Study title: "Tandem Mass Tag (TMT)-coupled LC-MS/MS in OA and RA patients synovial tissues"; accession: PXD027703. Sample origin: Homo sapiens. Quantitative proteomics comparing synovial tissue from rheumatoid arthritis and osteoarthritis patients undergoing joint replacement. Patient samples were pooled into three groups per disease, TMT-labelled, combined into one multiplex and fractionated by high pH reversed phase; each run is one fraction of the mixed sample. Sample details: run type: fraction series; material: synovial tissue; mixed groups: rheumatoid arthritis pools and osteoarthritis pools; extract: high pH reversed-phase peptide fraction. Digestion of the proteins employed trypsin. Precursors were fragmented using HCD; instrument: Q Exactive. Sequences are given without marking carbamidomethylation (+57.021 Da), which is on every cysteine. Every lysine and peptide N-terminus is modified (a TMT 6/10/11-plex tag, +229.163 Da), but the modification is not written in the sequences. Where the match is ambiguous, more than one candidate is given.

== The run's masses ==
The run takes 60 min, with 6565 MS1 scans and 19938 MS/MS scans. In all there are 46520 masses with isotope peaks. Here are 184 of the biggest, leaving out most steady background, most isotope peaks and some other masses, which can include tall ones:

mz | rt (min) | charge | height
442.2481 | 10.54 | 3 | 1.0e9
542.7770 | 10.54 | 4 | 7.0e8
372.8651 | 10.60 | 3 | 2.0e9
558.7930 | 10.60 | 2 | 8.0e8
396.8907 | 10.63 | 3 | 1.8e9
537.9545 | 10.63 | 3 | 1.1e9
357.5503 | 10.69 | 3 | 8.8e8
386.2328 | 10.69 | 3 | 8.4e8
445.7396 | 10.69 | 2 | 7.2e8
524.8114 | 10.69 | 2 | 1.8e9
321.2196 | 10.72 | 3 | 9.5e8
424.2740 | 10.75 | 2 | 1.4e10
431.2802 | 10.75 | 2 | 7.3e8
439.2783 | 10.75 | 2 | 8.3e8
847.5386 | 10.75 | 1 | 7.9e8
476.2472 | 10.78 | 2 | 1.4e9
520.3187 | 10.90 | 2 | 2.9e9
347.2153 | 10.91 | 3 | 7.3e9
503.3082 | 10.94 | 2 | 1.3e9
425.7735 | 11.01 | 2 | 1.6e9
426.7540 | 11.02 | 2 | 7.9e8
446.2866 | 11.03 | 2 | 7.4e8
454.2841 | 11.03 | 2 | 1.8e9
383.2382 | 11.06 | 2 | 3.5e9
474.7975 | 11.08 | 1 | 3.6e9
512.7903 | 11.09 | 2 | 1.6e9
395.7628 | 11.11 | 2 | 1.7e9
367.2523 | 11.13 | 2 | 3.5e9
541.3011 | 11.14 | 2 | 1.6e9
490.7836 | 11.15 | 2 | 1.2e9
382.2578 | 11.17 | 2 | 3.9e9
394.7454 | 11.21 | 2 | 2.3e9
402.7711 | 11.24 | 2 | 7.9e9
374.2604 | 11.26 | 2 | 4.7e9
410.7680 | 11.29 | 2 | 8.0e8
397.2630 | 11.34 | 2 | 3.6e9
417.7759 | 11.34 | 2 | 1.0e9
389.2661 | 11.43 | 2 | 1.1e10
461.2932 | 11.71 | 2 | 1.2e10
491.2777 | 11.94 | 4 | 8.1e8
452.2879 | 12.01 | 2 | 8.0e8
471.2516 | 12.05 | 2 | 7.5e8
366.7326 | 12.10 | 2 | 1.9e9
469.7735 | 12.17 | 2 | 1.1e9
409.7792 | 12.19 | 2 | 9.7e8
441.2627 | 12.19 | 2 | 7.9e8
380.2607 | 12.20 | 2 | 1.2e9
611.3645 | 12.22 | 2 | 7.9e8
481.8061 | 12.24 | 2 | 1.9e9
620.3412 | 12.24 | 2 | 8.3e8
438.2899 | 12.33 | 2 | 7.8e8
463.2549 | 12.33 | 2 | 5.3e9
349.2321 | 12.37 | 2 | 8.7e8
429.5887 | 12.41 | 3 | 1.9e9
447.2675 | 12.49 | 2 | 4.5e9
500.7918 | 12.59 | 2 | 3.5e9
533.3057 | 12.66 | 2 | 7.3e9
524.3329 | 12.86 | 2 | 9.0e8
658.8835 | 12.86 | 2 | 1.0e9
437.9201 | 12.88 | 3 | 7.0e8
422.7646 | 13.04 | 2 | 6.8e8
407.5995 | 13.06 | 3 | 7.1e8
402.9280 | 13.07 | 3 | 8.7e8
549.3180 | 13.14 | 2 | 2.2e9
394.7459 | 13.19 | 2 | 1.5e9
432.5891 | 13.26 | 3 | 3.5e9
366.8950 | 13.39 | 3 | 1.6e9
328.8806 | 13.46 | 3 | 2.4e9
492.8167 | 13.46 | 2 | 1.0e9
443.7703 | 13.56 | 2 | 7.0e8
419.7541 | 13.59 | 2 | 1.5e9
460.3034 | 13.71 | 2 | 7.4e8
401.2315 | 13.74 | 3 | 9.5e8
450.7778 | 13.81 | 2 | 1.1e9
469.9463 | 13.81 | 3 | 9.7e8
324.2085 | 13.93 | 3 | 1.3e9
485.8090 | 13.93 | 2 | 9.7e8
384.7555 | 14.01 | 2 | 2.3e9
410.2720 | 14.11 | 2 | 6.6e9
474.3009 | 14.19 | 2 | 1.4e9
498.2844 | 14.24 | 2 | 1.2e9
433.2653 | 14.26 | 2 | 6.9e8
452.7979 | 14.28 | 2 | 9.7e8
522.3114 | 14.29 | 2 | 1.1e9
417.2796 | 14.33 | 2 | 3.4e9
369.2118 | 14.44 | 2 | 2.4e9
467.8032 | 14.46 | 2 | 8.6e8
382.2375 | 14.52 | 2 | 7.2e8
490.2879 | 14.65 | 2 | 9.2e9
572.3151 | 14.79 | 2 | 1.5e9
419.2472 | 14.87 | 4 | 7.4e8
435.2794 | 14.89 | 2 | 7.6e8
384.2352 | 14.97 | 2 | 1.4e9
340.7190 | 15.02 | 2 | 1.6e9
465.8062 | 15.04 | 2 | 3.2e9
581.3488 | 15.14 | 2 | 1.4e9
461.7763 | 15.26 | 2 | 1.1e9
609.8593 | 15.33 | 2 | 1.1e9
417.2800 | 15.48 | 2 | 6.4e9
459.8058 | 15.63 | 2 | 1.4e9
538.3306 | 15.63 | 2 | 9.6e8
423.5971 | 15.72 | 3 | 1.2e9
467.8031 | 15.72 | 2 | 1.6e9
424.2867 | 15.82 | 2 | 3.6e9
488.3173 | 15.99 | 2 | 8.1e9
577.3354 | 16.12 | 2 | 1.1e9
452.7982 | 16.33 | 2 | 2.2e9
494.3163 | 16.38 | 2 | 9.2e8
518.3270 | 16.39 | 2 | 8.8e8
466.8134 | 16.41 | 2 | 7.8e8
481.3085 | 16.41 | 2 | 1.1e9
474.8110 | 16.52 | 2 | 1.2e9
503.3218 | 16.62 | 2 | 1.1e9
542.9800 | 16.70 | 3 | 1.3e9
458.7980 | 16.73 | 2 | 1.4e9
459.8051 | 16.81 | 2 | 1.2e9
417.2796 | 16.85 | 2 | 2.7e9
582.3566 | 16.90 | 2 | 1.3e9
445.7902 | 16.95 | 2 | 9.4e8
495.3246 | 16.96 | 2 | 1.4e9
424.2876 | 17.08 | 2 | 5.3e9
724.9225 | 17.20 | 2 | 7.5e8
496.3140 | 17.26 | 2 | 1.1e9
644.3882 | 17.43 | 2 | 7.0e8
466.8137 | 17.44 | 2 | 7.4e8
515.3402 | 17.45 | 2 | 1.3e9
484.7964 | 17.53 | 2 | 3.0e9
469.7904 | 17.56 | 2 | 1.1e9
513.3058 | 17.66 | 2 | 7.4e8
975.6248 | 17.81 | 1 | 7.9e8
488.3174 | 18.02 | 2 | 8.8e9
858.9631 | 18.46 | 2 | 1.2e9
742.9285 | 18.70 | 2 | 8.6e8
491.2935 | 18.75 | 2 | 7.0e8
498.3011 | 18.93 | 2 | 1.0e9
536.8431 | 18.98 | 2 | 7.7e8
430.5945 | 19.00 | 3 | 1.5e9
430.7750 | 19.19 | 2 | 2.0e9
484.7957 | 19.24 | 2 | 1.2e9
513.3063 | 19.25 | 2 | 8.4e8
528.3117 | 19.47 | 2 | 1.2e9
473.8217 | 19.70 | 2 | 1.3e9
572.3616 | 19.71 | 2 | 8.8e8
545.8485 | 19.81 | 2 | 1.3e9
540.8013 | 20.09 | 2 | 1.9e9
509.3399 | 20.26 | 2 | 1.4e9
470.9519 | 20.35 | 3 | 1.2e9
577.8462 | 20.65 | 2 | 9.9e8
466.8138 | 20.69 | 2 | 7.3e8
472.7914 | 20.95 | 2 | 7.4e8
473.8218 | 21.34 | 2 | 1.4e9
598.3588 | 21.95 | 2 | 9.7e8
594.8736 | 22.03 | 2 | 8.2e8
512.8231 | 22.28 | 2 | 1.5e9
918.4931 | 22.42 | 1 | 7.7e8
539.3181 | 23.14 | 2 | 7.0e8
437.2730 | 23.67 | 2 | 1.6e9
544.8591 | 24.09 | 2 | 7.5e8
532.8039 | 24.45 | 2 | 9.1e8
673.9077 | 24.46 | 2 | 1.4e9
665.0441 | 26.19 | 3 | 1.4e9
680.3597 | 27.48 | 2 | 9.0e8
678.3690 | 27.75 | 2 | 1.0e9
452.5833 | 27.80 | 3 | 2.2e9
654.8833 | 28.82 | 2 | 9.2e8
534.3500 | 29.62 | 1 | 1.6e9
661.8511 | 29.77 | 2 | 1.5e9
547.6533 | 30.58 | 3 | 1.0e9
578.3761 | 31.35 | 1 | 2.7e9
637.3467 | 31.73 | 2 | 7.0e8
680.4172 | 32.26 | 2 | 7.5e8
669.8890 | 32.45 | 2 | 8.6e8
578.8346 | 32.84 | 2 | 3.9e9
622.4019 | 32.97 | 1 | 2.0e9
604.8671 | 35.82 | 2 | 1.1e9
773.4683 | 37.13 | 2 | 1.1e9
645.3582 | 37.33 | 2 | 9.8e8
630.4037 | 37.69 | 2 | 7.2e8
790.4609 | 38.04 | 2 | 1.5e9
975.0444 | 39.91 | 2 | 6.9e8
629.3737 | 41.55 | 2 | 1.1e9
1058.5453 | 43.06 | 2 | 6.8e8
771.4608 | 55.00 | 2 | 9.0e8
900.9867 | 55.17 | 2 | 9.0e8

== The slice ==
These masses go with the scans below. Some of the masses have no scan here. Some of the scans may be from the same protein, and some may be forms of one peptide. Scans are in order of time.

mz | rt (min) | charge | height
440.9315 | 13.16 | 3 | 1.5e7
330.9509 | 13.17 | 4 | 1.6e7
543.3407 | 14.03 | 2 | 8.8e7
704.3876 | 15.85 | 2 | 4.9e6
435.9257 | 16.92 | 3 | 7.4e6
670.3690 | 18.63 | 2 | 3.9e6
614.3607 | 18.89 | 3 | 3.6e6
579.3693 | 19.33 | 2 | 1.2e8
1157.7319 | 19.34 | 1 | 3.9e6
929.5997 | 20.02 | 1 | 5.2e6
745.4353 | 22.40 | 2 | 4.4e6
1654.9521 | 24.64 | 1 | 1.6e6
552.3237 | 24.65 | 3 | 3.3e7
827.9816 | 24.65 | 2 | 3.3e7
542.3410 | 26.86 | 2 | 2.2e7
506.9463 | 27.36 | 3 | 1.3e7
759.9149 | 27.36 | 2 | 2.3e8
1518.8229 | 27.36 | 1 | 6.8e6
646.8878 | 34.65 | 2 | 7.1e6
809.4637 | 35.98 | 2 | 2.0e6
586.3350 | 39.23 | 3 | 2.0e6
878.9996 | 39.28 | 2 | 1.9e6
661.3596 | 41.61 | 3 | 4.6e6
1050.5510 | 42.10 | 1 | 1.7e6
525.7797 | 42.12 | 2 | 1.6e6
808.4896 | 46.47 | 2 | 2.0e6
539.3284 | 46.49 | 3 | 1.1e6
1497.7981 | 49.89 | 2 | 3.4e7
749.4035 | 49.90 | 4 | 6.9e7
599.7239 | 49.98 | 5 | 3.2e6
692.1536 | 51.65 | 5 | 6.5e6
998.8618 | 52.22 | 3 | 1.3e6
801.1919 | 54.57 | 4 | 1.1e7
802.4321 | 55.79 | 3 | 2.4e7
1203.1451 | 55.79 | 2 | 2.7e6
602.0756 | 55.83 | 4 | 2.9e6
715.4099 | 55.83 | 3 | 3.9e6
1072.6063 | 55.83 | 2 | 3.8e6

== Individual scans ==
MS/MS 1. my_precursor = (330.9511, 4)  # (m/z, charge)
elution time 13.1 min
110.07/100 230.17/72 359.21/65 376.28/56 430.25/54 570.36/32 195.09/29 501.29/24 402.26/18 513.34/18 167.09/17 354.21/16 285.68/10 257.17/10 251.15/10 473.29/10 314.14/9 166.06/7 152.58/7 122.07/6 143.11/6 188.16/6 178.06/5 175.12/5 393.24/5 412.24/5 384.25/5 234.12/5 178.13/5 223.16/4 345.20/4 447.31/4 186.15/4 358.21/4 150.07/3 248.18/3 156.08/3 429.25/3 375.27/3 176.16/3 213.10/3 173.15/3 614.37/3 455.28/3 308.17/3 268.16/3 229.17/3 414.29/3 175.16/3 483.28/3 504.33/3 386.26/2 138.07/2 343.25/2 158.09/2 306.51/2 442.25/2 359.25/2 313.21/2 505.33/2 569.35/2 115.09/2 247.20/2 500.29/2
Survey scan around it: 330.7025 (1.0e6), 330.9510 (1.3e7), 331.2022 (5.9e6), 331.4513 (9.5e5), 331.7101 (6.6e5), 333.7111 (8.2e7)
Possible identities:
1) EAALHGHK (confidence 99%)
Source protein: Ras-related protein Rab-34 (RAB34, Q9BZG1)
What each peak is: 110.07: Imm-H, 167.09: internal HG-CO, 195.09: internal HG, 223.16: internal LH-CO, 230.17: intact tag, 251.15: internal LH, 257.17: y(2)++, 285.68: y(3)++, 308.17: internal LHG, 354.21: y(4)++, 359.21: b(1), 359.25: y(1)-NH3, 376.28: y(1), 402.26: a(2), 412.24: b(2)-H2O, 430.25: b(2), 473.29: a(3), 483.28: b(3)-H2O, 501.29: b(3), 513.34: y(2), 570.36: y(3), 614.37: b(4)

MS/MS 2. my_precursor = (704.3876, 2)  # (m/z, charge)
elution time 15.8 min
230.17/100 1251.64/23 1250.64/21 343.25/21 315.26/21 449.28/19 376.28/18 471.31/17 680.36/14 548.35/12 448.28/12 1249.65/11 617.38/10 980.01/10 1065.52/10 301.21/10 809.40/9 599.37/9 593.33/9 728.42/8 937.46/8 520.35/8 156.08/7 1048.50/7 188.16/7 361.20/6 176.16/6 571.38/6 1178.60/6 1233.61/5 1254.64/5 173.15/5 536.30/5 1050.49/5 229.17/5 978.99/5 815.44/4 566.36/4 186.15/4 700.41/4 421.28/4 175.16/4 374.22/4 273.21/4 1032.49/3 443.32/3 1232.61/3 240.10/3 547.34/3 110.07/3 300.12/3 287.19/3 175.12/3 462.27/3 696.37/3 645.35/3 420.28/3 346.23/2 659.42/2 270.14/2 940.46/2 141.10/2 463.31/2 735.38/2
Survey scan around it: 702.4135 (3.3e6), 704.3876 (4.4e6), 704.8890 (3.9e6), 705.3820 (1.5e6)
Possible identities:
1) IQQESGCK (confidence 99%)
Source protein: Far upstream element-binding protein 1 (FUBP1, Q96AE4)
What each peak is: 230.17: intact tag, 315.26: a(1), 343.25: b(1), 376.28: y(1), 443.32: a(2), 471.31: b(2), 536.30: y(2), 571.38: a(3), 593.33: y(3), 599.37: b(3), 680.36: y(4), 700.41: a(4), 728.42: b(4), 809.40: y(5), 815.44: b(5), 937.46: y(6), 1032.49: b(7), 1048.50: y(7)-NH3, 1065.52: y(7)

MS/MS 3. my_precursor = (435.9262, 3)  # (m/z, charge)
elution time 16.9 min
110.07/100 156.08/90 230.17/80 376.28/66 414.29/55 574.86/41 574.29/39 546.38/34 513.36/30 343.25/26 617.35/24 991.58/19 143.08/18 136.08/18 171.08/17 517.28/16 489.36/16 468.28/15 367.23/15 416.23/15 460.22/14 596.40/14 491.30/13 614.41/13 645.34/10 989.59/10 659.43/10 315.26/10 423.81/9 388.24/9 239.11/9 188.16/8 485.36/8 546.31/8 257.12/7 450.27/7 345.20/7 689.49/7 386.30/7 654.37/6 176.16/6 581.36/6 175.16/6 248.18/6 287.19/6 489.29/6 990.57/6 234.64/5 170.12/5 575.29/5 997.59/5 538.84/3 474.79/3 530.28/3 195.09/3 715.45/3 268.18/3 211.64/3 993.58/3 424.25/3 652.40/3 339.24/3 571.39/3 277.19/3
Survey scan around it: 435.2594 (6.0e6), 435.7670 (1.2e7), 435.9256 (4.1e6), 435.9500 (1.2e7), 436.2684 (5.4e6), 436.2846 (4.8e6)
Possible identities:
1) HTLAYDK (confidence 99%)
Source protein: Pre-mRNA-processing-splicing factor 8 (PRPF8, Q6P2Q9)
What each peak is: 110.07: Imm-H, 136.08: Imm-Y, 230.17: intact tag, 234.64: b(2)++, 339.24: a(1), 367.23: b(1), 376.28: y(1), 450.27: b(2)-H2O, 468.28: b(2), 491.30: y(2), 581.36: b(3), 652.40: b(4), 654.37: y(3)

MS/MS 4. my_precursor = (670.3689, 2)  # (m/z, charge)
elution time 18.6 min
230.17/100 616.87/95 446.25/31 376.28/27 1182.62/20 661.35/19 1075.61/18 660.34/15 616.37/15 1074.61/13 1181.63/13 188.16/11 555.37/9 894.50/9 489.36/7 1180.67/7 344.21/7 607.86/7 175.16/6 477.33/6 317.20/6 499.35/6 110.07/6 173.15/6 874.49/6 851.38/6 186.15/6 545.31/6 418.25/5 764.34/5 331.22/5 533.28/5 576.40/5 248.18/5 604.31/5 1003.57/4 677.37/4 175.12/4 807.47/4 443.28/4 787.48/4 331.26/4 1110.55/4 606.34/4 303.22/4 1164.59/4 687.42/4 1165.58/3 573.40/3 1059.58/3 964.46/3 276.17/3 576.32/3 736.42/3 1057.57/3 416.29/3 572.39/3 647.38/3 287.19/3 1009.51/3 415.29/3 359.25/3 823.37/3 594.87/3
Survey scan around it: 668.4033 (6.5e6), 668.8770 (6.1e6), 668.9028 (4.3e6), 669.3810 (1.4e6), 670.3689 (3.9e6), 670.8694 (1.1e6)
Possible identities:
1) TDSACSLK (confidence 99%)
Source protein: Nesprin-1 (SYNE1, Q8NF91)
What each peak is: 230.17: intact tag, 303.22: a(1), 331.22: b(1), 359.25: y(1)-NH3, 376.28: y(1), 418.25: a(2), 446.25: b(2), 489.36: y(2), 533.28: b(3), 576.32: a(4), 576.40: y(3), 604.31: b(4), 736.42: y(4), 764.34: b(5), 807.47: y(5), 851.38: b(6), 894.50: y(6), 964.46: b(7), 1009.51: y(7)

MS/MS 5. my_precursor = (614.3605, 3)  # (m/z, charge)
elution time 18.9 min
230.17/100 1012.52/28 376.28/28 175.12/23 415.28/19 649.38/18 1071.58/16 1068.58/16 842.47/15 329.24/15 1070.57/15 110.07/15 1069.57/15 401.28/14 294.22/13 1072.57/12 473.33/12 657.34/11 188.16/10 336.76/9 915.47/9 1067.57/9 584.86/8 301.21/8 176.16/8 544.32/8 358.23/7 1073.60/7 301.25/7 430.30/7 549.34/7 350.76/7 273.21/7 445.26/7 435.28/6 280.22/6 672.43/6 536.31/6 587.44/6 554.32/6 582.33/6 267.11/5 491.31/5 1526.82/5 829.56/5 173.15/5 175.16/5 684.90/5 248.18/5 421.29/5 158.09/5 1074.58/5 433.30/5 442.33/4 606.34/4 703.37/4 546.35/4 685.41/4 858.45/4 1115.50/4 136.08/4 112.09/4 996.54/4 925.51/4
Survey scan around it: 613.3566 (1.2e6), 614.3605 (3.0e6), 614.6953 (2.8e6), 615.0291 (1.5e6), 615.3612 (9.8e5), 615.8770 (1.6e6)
Possible identities:
1) KLEPGGGAEAQAVR (confidence 99%)
Source protein: Filamin-C (FLNC, Q14315)
What each peak is: 112.09: Imm-R-NH3, 158.09: y(1)-NH3, 175.12: y(1), 230.17: intact tag, 294.22: b(1)++, 350.76: b(2)++, 415.28: b(3)++, 544.32: y(5), 549.34: b(7)++, 584.86: b(8)++, 649.38: b(9)++, 684.90: b(10)++, 829.56: b(3), 858.45: y(9), 915.47: y(10), 1012.52: y(11)

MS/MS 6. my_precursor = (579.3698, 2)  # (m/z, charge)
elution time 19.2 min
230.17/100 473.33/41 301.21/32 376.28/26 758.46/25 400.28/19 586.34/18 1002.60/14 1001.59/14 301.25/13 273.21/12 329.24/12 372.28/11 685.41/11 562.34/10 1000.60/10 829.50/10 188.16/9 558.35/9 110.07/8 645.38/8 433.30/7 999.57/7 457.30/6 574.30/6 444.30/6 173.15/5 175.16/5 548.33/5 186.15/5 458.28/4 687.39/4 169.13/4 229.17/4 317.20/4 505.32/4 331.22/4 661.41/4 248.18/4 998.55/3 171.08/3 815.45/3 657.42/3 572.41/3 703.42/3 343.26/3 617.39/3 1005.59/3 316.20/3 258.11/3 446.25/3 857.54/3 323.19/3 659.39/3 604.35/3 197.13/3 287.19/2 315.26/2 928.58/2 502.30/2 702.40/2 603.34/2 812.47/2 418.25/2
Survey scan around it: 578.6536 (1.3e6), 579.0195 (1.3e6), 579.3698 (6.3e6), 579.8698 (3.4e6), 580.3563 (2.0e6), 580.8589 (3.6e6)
Possible identities:
1) AVPVGEK (confidence 98%)
Source protein: Melanotransferrin (MELTF, P08582)
What each peak is: 230.17: intact tag, 273.21: a(1), 301.21: b(1), 372.28: a(2), 376.28: y(1), 400.28: b(2), 505.32: y(2), 562.34: y(3), 661.41: y(4), 758.46: y(5), 857.54: y(6)

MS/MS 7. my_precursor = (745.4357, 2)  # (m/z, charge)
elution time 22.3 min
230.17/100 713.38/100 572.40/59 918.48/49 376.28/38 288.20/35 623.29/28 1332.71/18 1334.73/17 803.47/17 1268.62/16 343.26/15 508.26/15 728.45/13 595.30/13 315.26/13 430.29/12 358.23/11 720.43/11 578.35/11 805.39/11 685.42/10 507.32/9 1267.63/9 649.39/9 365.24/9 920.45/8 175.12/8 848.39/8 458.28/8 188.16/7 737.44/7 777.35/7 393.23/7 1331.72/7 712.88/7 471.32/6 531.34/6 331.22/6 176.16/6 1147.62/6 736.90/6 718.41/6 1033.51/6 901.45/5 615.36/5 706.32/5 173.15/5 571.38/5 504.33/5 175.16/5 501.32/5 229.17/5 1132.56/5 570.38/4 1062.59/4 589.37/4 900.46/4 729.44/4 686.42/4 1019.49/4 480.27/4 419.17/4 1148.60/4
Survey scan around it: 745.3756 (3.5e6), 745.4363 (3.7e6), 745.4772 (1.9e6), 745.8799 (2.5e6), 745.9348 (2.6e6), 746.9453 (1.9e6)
Possible identities:
1) ISANSTDPVK (confidence 99%)
Source protein: Low affinity immunoglobulin gamma Fc region receptor II-a (FCGR2A, P12318) (or a close relative)
What each peak is: 230.17: intact tag, 315.26: a(1), 343.26: b(1), 376.28: y(1), 430.29: b(2), 501.32: b(3), 572.40: y(3), 615.36: b(4), 900.46: b(7)-H2O, 901.45: b(7)-NH3, 918.48: b(7), 1147.62: y(9)

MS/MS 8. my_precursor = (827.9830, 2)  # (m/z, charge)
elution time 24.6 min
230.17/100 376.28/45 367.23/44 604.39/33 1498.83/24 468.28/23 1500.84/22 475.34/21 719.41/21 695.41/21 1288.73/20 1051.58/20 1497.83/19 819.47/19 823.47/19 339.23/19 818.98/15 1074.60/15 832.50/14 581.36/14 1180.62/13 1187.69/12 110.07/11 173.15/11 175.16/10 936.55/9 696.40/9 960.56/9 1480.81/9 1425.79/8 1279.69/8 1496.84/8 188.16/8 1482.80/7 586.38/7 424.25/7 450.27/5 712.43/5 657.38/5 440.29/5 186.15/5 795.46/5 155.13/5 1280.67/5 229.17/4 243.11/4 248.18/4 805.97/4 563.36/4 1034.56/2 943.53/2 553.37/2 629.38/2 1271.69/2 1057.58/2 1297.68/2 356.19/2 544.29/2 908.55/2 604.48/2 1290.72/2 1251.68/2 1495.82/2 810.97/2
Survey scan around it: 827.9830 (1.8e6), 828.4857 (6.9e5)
Possible identities:
1) HTLNQIDEVK (confidence 99%)
Source protein: Alpha-2-HS-glycoprotein (AHSG, P02765)
What each peak is: 110.07: Imm-H, 230.17: intact tag, 243.11: internal NQ, 339.23: a(1), 356.19: internal LNQ, 367.23: b(1), 376.28: y(1), 440.29: a(2), 450.27: b(2)-H2O, 468.28: b(2), 475.34: y(2), 553.37: a(3), 563.36: b(3)-H2O, 581.36: b(3), 586.38: y(3)-H2O, 604.39: y(3), 695.41: b(4), 719.41: y(4), 818.98: p-H2O++, 819.47: p-NH3++, 823.47: b(5), 832.50: y(5), 908.55: a(6), 936.55: b(6), 943.53: y(6)-NH3, 960.56: y(6), 1051.58: b(7), 1057.58: y(7)-NH3, 1074.60: y(7), 1180.62: b(8), 1187.69: y(8), 1279.69: b(9), 1288.73: y(9)

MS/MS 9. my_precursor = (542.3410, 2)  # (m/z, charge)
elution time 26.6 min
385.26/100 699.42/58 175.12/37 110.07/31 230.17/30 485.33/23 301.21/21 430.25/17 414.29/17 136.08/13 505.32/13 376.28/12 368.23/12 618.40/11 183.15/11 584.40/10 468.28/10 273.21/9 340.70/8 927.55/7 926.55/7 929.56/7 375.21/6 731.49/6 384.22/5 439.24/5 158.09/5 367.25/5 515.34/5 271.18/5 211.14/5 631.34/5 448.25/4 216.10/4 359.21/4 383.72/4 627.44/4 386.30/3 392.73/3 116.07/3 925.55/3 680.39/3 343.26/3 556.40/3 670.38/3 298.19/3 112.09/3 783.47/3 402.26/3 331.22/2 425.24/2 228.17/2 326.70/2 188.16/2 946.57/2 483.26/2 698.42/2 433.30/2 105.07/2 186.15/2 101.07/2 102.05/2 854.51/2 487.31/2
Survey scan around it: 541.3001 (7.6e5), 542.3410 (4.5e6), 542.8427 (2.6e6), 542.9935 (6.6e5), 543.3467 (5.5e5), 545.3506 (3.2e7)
Possible identities:
1) AIAVDPIR (confidence 98%)
Source protein: Nidogen-2 (NID2, Q14112) (or a close relative)
What each peak is: 112.09: Imm-R-NH3, 158.09: y(1)-NH3, 175.12: y(1), 183.15: internal PI-CO, 211.14: internal PI, 230.17: intact tag, 271.18: y(2)-NH3, 273.21: a(1), 301.21: b(1), 367.25: y(3)-H2O, 368.23: y(3)-NH3, 383.72: y(7)-NH3++, 385.26: y(3), 386.30: a(2), 414.29: b(2), 425.24: internal VDPI, 483.26: y(4)-NH3, 485.33: b(3), 556.40: a(4), 584.40: b(4), 670.38: y(6), 699.42: b(5), 783.47: y(7)

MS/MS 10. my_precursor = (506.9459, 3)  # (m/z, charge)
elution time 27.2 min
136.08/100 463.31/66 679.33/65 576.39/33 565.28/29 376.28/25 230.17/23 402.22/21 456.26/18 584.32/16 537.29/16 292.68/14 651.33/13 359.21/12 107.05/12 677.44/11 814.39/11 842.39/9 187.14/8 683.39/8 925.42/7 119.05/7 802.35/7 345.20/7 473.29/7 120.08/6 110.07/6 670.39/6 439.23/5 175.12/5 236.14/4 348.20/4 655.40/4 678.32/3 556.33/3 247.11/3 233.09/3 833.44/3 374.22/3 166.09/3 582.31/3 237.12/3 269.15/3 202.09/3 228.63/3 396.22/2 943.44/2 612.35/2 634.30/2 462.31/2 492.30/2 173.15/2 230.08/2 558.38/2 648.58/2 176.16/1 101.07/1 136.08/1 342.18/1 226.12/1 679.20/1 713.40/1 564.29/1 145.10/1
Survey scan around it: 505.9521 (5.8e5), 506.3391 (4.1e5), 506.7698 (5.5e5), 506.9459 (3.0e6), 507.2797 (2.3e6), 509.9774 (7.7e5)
Possible identities:
1) DGYNYTLSK (confidence 99%)
Source protein: Protein S100-A11 (S100A11, P31949)
What each peak is: 136.08: Imm-Y, 230.17: intact tag, 345.20: b(1), 374.22: a(2), 376.28: y(1), 402.22: b(2), 463.31: y(2), 537.29: a(3), 558.38: y(3)-H2O, 565.28: b(3), 576.39: y(3), 651.33: a(4), 677.44: y(4), 679.33: b(4), 814.39: a(5), 842.39: b(5), 925.42: b(6)-H2O, 943.44: b(6)

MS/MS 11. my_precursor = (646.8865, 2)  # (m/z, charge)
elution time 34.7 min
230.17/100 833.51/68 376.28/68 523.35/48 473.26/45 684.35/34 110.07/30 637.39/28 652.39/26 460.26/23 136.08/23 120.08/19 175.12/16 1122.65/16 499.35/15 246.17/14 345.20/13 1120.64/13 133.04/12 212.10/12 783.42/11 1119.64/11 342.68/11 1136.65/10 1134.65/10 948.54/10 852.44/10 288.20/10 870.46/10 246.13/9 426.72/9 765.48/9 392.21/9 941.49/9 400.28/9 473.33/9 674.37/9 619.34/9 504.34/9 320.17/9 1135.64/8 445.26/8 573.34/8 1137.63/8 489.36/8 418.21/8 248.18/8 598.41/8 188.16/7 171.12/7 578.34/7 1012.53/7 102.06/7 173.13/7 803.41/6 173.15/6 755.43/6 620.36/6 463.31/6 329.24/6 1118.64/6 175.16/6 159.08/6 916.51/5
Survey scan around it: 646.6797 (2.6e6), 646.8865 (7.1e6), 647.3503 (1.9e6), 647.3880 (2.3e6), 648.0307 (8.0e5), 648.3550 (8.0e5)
Possible identities: not identified

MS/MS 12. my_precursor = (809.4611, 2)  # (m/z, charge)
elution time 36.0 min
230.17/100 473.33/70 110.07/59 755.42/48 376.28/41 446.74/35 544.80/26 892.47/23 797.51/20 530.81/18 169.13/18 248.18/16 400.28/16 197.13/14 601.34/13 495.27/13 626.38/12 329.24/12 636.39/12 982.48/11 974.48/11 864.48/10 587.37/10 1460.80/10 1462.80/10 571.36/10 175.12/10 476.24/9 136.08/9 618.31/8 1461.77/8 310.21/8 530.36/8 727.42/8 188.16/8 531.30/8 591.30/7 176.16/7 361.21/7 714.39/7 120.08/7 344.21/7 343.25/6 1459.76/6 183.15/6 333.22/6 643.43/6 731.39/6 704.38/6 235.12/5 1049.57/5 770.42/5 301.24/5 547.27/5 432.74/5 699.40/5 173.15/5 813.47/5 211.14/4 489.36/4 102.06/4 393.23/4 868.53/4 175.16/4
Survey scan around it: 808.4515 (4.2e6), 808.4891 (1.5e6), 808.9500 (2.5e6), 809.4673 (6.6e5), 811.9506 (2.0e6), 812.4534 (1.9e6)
Possible identities:
1) MDAAIQDLGPK at M+1 (confidence 99%)
Source protein: TBC1 domain family member 24 (TBC1D24, Q9ULP9)
What each peak is: 230.17: intact tag, 333.22: a(1), 361.21: b(1), 376.28: y(1), 473.33: y(2), 476.24: b(2), 530.36: y(3), 547.27: b(3), 618.31: b(4), 643.43: y(4), 731.39: b(5), 974.48: b(7)

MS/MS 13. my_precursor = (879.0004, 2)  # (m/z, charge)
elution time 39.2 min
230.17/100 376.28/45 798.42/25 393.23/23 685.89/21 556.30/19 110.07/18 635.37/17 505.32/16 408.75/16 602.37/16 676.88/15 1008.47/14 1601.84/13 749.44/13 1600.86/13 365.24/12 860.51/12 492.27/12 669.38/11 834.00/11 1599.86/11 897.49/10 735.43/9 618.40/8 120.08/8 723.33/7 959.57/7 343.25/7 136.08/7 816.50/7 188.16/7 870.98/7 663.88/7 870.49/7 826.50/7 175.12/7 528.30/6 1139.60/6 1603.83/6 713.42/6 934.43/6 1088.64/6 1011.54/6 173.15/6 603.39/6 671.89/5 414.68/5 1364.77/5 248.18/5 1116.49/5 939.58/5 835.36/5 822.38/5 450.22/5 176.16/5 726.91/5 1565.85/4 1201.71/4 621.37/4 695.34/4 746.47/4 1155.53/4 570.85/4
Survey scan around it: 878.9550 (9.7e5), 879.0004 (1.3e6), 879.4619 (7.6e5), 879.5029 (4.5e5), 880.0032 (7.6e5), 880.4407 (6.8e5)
Possible identities:
1) YYLEVNQLEK (confidence 99%)
Source protein: Lumican (LUM, P51884)
What each peak is: 136.08: Imm-Y, 230.17: intact tag, 365.24: a(1), 376.28: y(1), 393.23: b(1), 505.32: y(2), 528.30: a(2), 556.30: b(2), 618.40: y(3), 669.38: b(3), 746.47: y(4), 798.42: b(4), 860.51: y(5), 870.49: p-NH3++, 897.49: b(5), 959.57: y(6), 1011.54: b(6), 1139.60: b(7), 1201.71: y(8), 1364.77: y(9)

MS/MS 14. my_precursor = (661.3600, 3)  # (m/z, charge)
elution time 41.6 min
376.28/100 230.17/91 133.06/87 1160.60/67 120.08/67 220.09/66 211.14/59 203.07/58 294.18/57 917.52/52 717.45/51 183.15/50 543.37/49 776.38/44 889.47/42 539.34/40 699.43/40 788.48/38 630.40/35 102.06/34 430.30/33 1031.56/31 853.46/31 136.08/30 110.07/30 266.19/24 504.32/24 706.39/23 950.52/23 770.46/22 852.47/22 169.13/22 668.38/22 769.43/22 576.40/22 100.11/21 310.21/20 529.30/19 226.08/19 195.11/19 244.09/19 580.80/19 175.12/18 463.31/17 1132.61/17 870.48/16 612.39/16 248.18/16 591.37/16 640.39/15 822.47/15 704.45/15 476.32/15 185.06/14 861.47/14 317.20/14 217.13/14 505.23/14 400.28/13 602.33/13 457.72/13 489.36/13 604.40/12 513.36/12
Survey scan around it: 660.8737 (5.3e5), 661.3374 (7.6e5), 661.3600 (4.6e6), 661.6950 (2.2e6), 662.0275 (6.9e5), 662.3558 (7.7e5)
Possible identities:
1) SLLSSAENEPPVPLVSN (confidence 99%)
Source protein: Carbonic anhydrase 3 (CA3, P07451)
What each peak is: 102.06: Imm-E, 133.06: y(1), 203.07: y(2)-NH3, 220.09: y(2), 230.17: intact tag, 294.18: internal PPV, 310.21: internal VPL, 317.20: b(1), 504.32: internal PPVPL, 529.30: y(5), 543.37: b(3), 612.39: b(4)-H2O, 630.40: b(4), 699.43: b(5)-H2O, 770.46: b(6)-H2O, 788.48: b(6), 822.47: y(8), 917.52: b(7), 1031.56: b(8), 1132.61: a(9), 1160.60: b(9)

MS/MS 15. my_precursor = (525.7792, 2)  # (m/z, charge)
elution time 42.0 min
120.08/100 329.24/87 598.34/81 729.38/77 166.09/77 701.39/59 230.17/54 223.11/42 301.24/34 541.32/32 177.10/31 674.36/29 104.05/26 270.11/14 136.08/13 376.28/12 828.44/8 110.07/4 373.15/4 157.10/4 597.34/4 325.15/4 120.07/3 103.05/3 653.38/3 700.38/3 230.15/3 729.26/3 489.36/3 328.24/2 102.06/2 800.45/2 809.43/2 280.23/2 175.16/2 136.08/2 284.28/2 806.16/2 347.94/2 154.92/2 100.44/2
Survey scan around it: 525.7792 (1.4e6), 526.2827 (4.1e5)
Possible identities:
1) VPDGMVGF (confidence 98%)
Source protein: Far upstream element-binding protein 1 (FUBP1, Q96AE4)
What each peak is: 104.05: Imm-M, 120.08: Imm-F, 157.10: internal VG, 166.09: y(1), 223.11: y(2), 230.17: intact tag, 270.11: internal PDG, 301.24: a(1), 329.24: b(1), 541.32: b(3), 598.34: b(4), 701.39: a(5), 729.38: b(5), 800.45: a(6), 828.44: b(6)

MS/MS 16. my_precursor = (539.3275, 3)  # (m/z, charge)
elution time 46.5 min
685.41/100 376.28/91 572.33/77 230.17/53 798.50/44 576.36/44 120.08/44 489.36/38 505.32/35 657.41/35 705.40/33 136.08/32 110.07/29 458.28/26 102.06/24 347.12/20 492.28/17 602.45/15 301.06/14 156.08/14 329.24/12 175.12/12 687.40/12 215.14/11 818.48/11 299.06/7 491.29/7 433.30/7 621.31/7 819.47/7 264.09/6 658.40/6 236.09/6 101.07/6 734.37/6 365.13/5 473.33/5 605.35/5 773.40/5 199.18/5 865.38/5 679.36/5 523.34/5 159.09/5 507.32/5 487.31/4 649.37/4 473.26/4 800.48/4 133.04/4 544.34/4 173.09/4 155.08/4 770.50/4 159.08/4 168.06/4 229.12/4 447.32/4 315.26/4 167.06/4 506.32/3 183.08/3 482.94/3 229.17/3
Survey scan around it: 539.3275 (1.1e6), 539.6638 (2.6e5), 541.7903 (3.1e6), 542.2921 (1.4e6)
Possible identities:
1) VENLLLEAEK (confidence 99%)
Source protein: Rho-associated protein kinase 2 (ROCK2, O75116)
What each peak is: 102.06: Imm-E, 230.17: intact tag, 329.24: b(1), 376.28: y(1), 458.28: b(2), 487.31: y(2)-H2O, 505.32: y(2), 544.34: a(3), 572.33: b(3), 576.36: y(3), 657.41: a(4), 685.41: b(4), 705.40: y(4), 770.50: a(5), 798.50: b(5), 818.48: y(5)

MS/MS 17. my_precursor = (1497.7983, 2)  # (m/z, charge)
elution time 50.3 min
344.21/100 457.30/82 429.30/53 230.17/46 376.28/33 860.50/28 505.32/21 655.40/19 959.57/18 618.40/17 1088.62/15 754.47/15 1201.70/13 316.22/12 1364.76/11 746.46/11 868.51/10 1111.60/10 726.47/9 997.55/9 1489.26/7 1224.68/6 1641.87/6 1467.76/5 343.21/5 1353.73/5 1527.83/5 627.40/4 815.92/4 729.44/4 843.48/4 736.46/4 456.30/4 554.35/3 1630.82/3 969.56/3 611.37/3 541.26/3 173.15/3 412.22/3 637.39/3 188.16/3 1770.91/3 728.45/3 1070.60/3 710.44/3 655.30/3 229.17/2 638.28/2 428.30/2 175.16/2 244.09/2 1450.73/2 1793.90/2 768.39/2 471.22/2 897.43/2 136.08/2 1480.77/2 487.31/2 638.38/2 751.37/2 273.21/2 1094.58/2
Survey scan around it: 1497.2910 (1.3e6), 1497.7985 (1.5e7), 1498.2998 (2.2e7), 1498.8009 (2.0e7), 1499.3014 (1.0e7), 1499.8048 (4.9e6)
Relative to scan 13, this peptide measures about 1237.60 Da heavier. The peaks in common include that scan's y(1), y(2), y(3), y(4), y(5), y(6), y(8) and y(9). Moved by the same mass: scan 13's b(1) to 1630.82 (b(12) here), b(2) to 1793.90 (b(13) here).
Possible identities:
1) NIPTVNENLENYYLEVNQLEK (confidence 99%)
Source protein: Lumican (LUM, P51884)
What each peak is: 136.08: Imm-Y, 230.17: intact tag, 244.09: internal NE, 316.22: a(1), 344.21: b(1), 376.28: y(1), 412.22: internal PTVN, 429.30: a(2), 457.30: b(2), 471.22: internal NENL, 487.31: y(2)-H2O, 505.32: y(2), 541.26: internal PTVNE, 554.35: b(3), 618.40: y(3), 627.40: a(4), 637.39: b(4)-H2O, 655.30: internal PTVNEN, 655.40: b(4), 726.47: a(5), 728.45: y(4)-H2O, 729.44: y(4)-NH3, 736.46: b(5)-H2O, 746.46: y(4), 754.47: b(5), 843.48: y(5)-NH3, 860.50: y(5), 868.51: b(6), 959.57: y(6), 969.56: a(7), 997.55: b(7), 1070.60: y(7)-H2O, 1088.62: y(7), 1111.60: b(8), 1201.70: y(8), 1224.68: b(9), 1353.73: b(10), 1364.76: y(9), 1450.73: b(11)-NH3, 1467.76: b(11), 1527.83: y(10), 1630.82: b(12), 1641.87: y(11), 1770.91: y(12), 1793.90: b(13)

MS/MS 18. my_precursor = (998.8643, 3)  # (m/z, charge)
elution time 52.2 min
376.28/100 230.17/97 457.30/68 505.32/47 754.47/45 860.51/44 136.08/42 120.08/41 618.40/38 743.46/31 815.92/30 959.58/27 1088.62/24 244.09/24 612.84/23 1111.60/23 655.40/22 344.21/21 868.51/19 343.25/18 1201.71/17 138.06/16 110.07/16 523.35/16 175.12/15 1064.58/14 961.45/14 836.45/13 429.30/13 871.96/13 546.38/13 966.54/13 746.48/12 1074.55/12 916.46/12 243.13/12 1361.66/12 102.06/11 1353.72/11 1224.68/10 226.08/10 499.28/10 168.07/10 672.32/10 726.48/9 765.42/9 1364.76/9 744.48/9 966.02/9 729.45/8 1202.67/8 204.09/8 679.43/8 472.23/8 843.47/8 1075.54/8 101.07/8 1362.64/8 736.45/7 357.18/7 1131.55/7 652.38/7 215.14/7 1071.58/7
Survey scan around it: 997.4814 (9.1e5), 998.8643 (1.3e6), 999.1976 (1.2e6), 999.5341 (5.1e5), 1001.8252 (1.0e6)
Same neutral mass as scan 17, in a different charge state, but 2 min later. Shared peaks include scan 17's y(1), y(2), y(3), y(5), y(6), y(7), y(8) and y(9).
Possible identities:
1) NIPTVNENLENYYLEVNQLEK (confidence 99%)
Source protein: Lumican (LUM, P51884)
What each peak is: 101.07: Imm-Q, 102.06: Imm-E, 136.08: Imm-Y, 215.14: internal LE-CO, 226.08: internal NE-H2O, 230.17: intact tag, 243.13: internal LE, 244.09: internal NE, 344.21: b(1), 357.18: internal ENL, 376.28: y(1), 429.30: a(2), 457.30: b(2), 505.32: y(2), 618.40: y(3), 655.40: b(4), 736.45: b(5)-H2O, 754.47: b(5), 843.47: y(5)-NH3, 860.51: y(5), 868.51: b(6), 959.58: y(6), 1088.62: y(7), 1111.60: b(8), 1201.71: y(8), 1224.68: b(9), 1353.72: b(10), 1364.76: y(9)

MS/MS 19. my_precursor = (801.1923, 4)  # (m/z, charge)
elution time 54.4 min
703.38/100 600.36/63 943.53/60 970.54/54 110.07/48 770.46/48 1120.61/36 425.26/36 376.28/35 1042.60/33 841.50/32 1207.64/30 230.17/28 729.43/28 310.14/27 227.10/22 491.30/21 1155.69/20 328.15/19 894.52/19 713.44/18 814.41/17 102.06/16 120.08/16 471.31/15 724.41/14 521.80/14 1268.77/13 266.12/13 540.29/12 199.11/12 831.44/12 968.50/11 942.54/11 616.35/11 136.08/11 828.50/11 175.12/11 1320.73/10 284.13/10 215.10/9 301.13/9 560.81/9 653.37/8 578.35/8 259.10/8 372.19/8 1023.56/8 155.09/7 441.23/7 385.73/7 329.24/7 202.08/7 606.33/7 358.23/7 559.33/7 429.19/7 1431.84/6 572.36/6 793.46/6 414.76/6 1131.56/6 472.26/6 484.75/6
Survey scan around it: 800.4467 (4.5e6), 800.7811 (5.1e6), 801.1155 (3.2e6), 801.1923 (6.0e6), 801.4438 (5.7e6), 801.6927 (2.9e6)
Possible identities:
1) AGLELGAEPETIVNSGLISPEGLAIDHIR at M+1 (confidence 98%)
Source protein: Nidogen-2 (NID2, Q14112)
What each peak is: 102.06: Imm-E, 110.07: Imm-H, 175.12: y(1), 199.11: internal EP-CO, 202.08: internal NS, 227.10: internal EP, 230.17: intact tag, 259.10: internal NSG, 284.13: internal PEG, 310.14: internal PET-H2O, 328.15: internal PET, 358.23: b(2), 372.19: internal NSGL, 425.26: y(3), 441.23: internal PETI, 471.31: b(3), 540.29: y(4), 560.81: y(10)++, 572.36: a(4), 600.36: b(4), 653.37: y(5), 713.44: b(5), 724.41: y(6), 770.46: b(6), 841.50: b(7), 894.52: y(8), 942.54: a(8), 943.53: y(18)-H2O++, 970.54: b(8), 1023.56: y(9), 1120.61: y(10), 1207.64: y(11), 1320.73: y(12)

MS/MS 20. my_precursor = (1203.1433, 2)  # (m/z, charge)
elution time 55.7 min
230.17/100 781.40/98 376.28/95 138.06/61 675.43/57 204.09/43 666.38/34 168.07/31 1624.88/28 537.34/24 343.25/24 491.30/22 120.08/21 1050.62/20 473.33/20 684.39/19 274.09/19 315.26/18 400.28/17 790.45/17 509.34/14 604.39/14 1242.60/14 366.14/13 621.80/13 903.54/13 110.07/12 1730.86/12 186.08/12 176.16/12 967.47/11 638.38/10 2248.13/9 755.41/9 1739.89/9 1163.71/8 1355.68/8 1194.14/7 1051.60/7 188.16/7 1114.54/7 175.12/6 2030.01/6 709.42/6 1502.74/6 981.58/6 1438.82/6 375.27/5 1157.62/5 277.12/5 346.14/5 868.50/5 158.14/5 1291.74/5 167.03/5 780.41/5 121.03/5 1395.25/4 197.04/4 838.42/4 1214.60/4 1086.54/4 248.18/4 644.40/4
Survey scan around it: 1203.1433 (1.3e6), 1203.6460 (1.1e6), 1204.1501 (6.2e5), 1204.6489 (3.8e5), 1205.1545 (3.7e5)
Possible identities:
1) IGHEN[Deamidated]GEFQIFLDALDK (confidence 99%)
Source protein: Carbonic anhydrase 3 (CA3, P07451)
What each peak is: 110.07: Imm-H, 120.08: Imm-F, 230.17: intact tag, 277.12: internal EF, 315.26: a(1), 343.25: b(1), 376.28: y(1), 400.28: b(2), 491.30: y(2), 509.34: a(3), 537.34: b(3), 604.39: y(3), 621.80: b(9)++, 638.38: a(4), 666.38: b(4), 675.43: y(4), 781.40: b(5), 790.45: y(5), 903.54: y(6), 967.47: b(7), 1086.54: a(8), 1114.54: b(8), 1194.14: p-H2O++, 1214.60: a(9), 1242.60: b(9), 1291.74: y(9), 1355.68: b(10), 1438.82: y(10), 1502.74: b(11), 1624.88: y(12), 1730.86: b(13), 1739.89: y(13), 2030.01: b(16)

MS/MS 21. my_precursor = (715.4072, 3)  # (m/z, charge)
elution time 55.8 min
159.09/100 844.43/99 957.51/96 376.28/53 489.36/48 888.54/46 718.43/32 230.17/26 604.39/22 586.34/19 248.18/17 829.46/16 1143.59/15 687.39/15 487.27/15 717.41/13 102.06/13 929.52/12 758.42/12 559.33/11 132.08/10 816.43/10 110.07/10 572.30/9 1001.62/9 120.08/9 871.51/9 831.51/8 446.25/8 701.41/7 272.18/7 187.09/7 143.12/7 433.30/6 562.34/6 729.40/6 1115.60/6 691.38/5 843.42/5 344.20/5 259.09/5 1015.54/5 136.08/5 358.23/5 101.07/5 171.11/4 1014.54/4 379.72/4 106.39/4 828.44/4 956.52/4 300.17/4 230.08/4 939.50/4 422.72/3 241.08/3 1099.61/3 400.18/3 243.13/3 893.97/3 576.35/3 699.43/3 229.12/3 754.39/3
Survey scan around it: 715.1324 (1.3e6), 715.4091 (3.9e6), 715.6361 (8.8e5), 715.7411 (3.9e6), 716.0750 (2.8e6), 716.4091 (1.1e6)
Possible identities:
1) QEVEELWIGLNDLK (confidence 99%)
Source protein: C-type mannose receptor 2 (MRC2, Q9UBG0)
What each peak is: 101.07: Imm-Q, 102.06: Imm-E, 143.12: internal IG-CO, 159.09: Imm-W, 171.11: internal IG, 229.12: internal EV, 230.08: internal ND, 230.17: intact tag, 241.08: internal EE-H2O, 243.13: internal EL, 259.09: internal EE, 272.18: internal LW-CO, 300.17: internal LW, 358.23: b(1), 376.28: y(1), 400.18: internal GLND, 487.27: b(2), 489.36: y(2), 586.34: b(3), 604.39: y(3), 701.41: y(4)-NH3, 718.43: y(4), 816.43: a(5), 831.51: y(5), 844.43: b(5), 871.51: y(6)-NH3, 888.54: y(6), 929.52: a(6), 939.50: b(6)-H2O, 957.51: b(6), 1001.62: y(7), 1115.60: a(7), 1143.59: b(7)

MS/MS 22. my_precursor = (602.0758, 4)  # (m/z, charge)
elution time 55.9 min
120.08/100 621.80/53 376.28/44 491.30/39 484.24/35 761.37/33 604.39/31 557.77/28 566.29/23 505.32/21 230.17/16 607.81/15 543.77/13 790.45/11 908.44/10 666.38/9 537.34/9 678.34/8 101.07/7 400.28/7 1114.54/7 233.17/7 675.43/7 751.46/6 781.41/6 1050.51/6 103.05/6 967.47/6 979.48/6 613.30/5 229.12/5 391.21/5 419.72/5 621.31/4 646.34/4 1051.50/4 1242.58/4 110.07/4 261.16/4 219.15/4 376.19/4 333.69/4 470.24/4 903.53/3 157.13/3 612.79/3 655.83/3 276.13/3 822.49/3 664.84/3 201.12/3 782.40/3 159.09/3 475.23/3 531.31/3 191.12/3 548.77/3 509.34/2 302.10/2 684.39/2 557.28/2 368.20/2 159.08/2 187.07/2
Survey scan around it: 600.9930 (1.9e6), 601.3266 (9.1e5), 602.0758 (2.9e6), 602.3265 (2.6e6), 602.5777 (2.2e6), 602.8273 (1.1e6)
Same neutral mass as scan 20, at another charge and at about the same time. Recurring here: scan 20's b(7), b(8), b(9)++, y(1), y(2), y(3), y(4) and y(5).
Possible identities:
1) IGHEN[Deamidated]GEFQIFLDALDK (confidence 99%)
Source protein: Carbonic anhydrase 3 (CA3, P07451)
What each peak is: 101.07: Imm-Q, 110.07: Imm-H, 120.08: Imm-F, 159.08: internal GE-CO, 187.07: internal GE, 201.12: internal LD-CO, 229.12: internal LD, 230.17: intact tag, 233.17: internal IF-CO, 261.16: internal IF, 276.13: internal FQ, 302.10: internal EN[Deamidated]G, 333.69: b(4)++, 376.19: internal FLD, 376.28: y(1), 391.21: b(5)++, 400.28: b(2), 419.72: b(6)++, 475.23: b(7)-H2O++, 484.24: b(7)++, 491.30: y(2), 509.34: a(3), 537.34: b(3), 548.77: b(8)-H2O++, 557.77: b(8)++, 604.39: y(3), 612.79: b(9)-H2O++, 621.80: b(9)++, 666.38: b(4), 675.43: y(4), 678.34: b(10)++, 781.41: b(5), 790.45: y(5), 967.47: b(7), 1114.54: b(8)

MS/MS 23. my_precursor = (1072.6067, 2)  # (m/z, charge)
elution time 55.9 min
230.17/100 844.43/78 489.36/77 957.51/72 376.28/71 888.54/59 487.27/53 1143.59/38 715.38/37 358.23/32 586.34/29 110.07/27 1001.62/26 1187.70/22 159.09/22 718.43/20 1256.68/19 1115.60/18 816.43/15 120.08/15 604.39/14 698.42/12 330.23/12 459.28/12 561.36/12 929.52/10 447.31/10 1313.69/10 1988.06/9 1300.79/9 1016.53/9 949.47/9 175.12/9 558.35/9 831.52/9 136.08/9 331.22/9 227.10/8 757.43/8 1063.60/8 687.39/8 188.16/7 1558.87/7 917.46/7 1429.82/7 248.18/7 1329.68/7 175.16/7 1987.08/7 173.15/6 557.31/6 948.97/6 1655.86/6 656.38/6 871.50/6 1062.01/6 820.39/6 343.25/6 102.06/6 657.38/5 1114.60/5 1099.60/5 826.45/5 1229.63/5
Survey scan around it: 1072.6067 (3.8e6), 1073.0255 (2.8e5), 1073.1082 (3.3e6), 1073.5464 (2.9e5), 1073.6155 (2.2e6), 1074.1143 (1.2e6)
The same neutral mass as scan 21, in a different charge state and at about the same time. Recurring here: that scan's b(7), y(1), y(2), y(3), y(4), y(5), y(6) and y(7).
Possible identities:
1) QEVEELWIGLNDLK (confidence 99%)
Source protein: C-type mannose receptor 2 (MRC2, Q9UBG0)
What each peak is: 102.06: Imm-E, 159.09: Imm-W, 230.17: intact tag, 330.23: a(1), 358.23: b(1), 376.28: y(1), 459.28: a(2), 487.27: b(2), 489.36: y(2), 558.35: a(3), 586.34: b(3), 604.39: y(3), 715.38: b(4), 718.43: y(4), 816.43: a(5), 831.52: y(5), 844.43: b(5), 888.54: y(6), 929.52: a(6), 957.51: b(6), 1001.62: y(7), 1063.60: p-H2O++, 1115.60: a(7), 1143.59: b(7), 1187.70: y(8), 1256.68: b(8), 1300.79: y(9), 1313.69: b(9), 1429.82: y(10), 1558.87: y(11), 1655.86: b(12)

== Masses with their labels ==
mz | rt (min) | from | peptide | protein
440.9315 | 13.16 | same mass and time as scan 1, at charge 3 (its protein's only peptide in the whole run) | EAALHGHK | RAB34 (rests on one peptide)
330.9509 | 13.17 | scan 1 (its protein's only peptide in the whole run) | EAALHGHK | RAB34 (rests on one peptide)
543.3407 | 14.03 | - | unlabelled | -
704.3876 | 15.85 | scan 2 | IQQESGCK | FUBP1
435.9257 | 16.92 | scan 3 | HTLAYDK | PRPF8
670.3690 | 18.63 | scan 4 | TDSACSLK | SYNE1
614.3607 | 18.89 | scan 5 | KLEPGGGAEAQAVR | FLNC
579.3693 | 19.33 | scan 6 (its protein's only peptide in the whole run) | AVPVGEK | MELTF (rests on one peptide)
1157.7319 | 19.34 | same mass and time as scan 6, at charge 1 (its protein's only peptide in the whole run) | AVPVGEK | MELTF (rests on one peptide)
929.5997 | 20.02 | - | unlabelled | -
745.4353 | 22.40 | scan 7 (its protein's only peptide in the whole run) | ISANSTDPVK | FCGR2A (or a close relative) (rests on one peptide)
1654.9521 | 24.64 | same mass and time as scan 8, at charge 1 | HTLNQIDEVK | AHSG
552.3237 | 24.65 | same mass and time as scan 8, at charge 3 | HTLNQIDEVK | AHSG
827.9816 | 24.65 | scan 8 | HTLNQIDEVK | AHSG
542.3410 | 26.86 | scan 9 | AIAVDPIR | NID2 (or a close relative)
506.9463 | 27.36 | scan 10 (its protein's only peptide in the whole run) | DGYNYTLSK | S100A11 (rests on one peptide)
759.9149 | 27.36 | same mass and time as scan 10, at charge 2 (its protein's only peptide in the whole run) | DGYNYTLSK | S100A11 (rests on one peptide)
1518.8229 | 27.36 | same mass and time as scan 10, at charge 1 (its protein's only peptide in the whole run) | DGYNYTLSK | S100A11 (rests on one peptide)
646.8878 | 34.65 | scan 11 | unlabelled | -
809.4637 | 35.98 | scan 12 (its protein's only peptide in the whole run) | MDAAIQDLGPK at M+1 | TBC1D24 (rests on one peptide)
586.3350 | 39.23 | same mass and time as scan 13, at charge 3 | YYLEVNQLEK | LUM
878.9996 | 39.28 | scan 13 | YYLEVNQLEK | LUM
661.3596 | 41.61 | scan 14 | SLLSSAENEPPVPLVSN | CA3
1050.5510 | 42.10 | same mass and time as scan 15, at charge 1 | VPDGMVGF | FUBP1
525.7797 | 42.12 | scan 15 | VPDGMVGF | FUBP1
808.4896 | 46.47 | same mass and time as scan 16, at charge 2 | VENLLLEAEK | ROCK2
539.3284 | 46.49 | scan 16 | VENLLLEAEK | ROCK2
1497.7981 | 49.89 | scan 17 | NIPTVNENLENYYLEVNQLEK | LUM
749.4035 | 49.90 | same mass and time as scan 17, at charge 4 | NIPTVNENLENYYLEVNQLEK | LUM
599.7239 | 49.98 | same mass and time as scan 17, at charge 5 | NIPTVNENLENYYLEVNQLEK | LUM
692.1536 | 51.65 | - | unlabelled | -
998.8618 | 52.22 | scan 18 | NIPTVNENLENYYLEVNQLEK | LUM
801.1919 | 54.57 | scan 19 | AGLELGAEPETIVNSGLISPEGLAIDHIR at M+1 | NID2
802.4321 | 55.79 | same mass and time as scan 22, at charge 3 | IGHEN[Deamidated]GEFQIFLDALDK | CA3
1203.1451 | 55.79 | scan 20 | IGHEN[Deamidated]GEFQIFLDALDK | CA3
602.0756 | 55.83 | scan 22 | IGHEN[Deamidated]GEFQIFLDALDK | CA3
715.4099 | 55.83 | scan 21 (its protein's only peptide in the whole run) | QEVEELWIGLNDLK | MRC2 (rests on one peptide)
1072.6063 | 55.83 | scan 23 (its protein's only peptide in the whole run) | QEVEELWIGLNDLK | MRC2 (rests on one peptide)

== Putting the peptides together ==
- Scans 2 and 15: 2 peptides of Far upstream element-binding protein 1 (FUBP1, Q96AE4). These scans cover residues 107-114 and 126-133 of its 644 residues.
- Scans 9 and 19: 2 peptides of Nidogen-2 (NID2, Q14112). These scans cover residues 1169-1197 and 1233-1240 of its 1375 residues. 1 of the peptides could also come from a close relative.
- Scans 13, 17 and 18: 2 peptides of Lumican (LUM, P51884). These scans cover residues 268-288 of its 338 residues.
- Scans 14, 20 and 22: 2 peptides of Carbonic anhydrase 3 (CA3, P07451). These scans cover residues 149-165 and 227-243 of its 260 residues.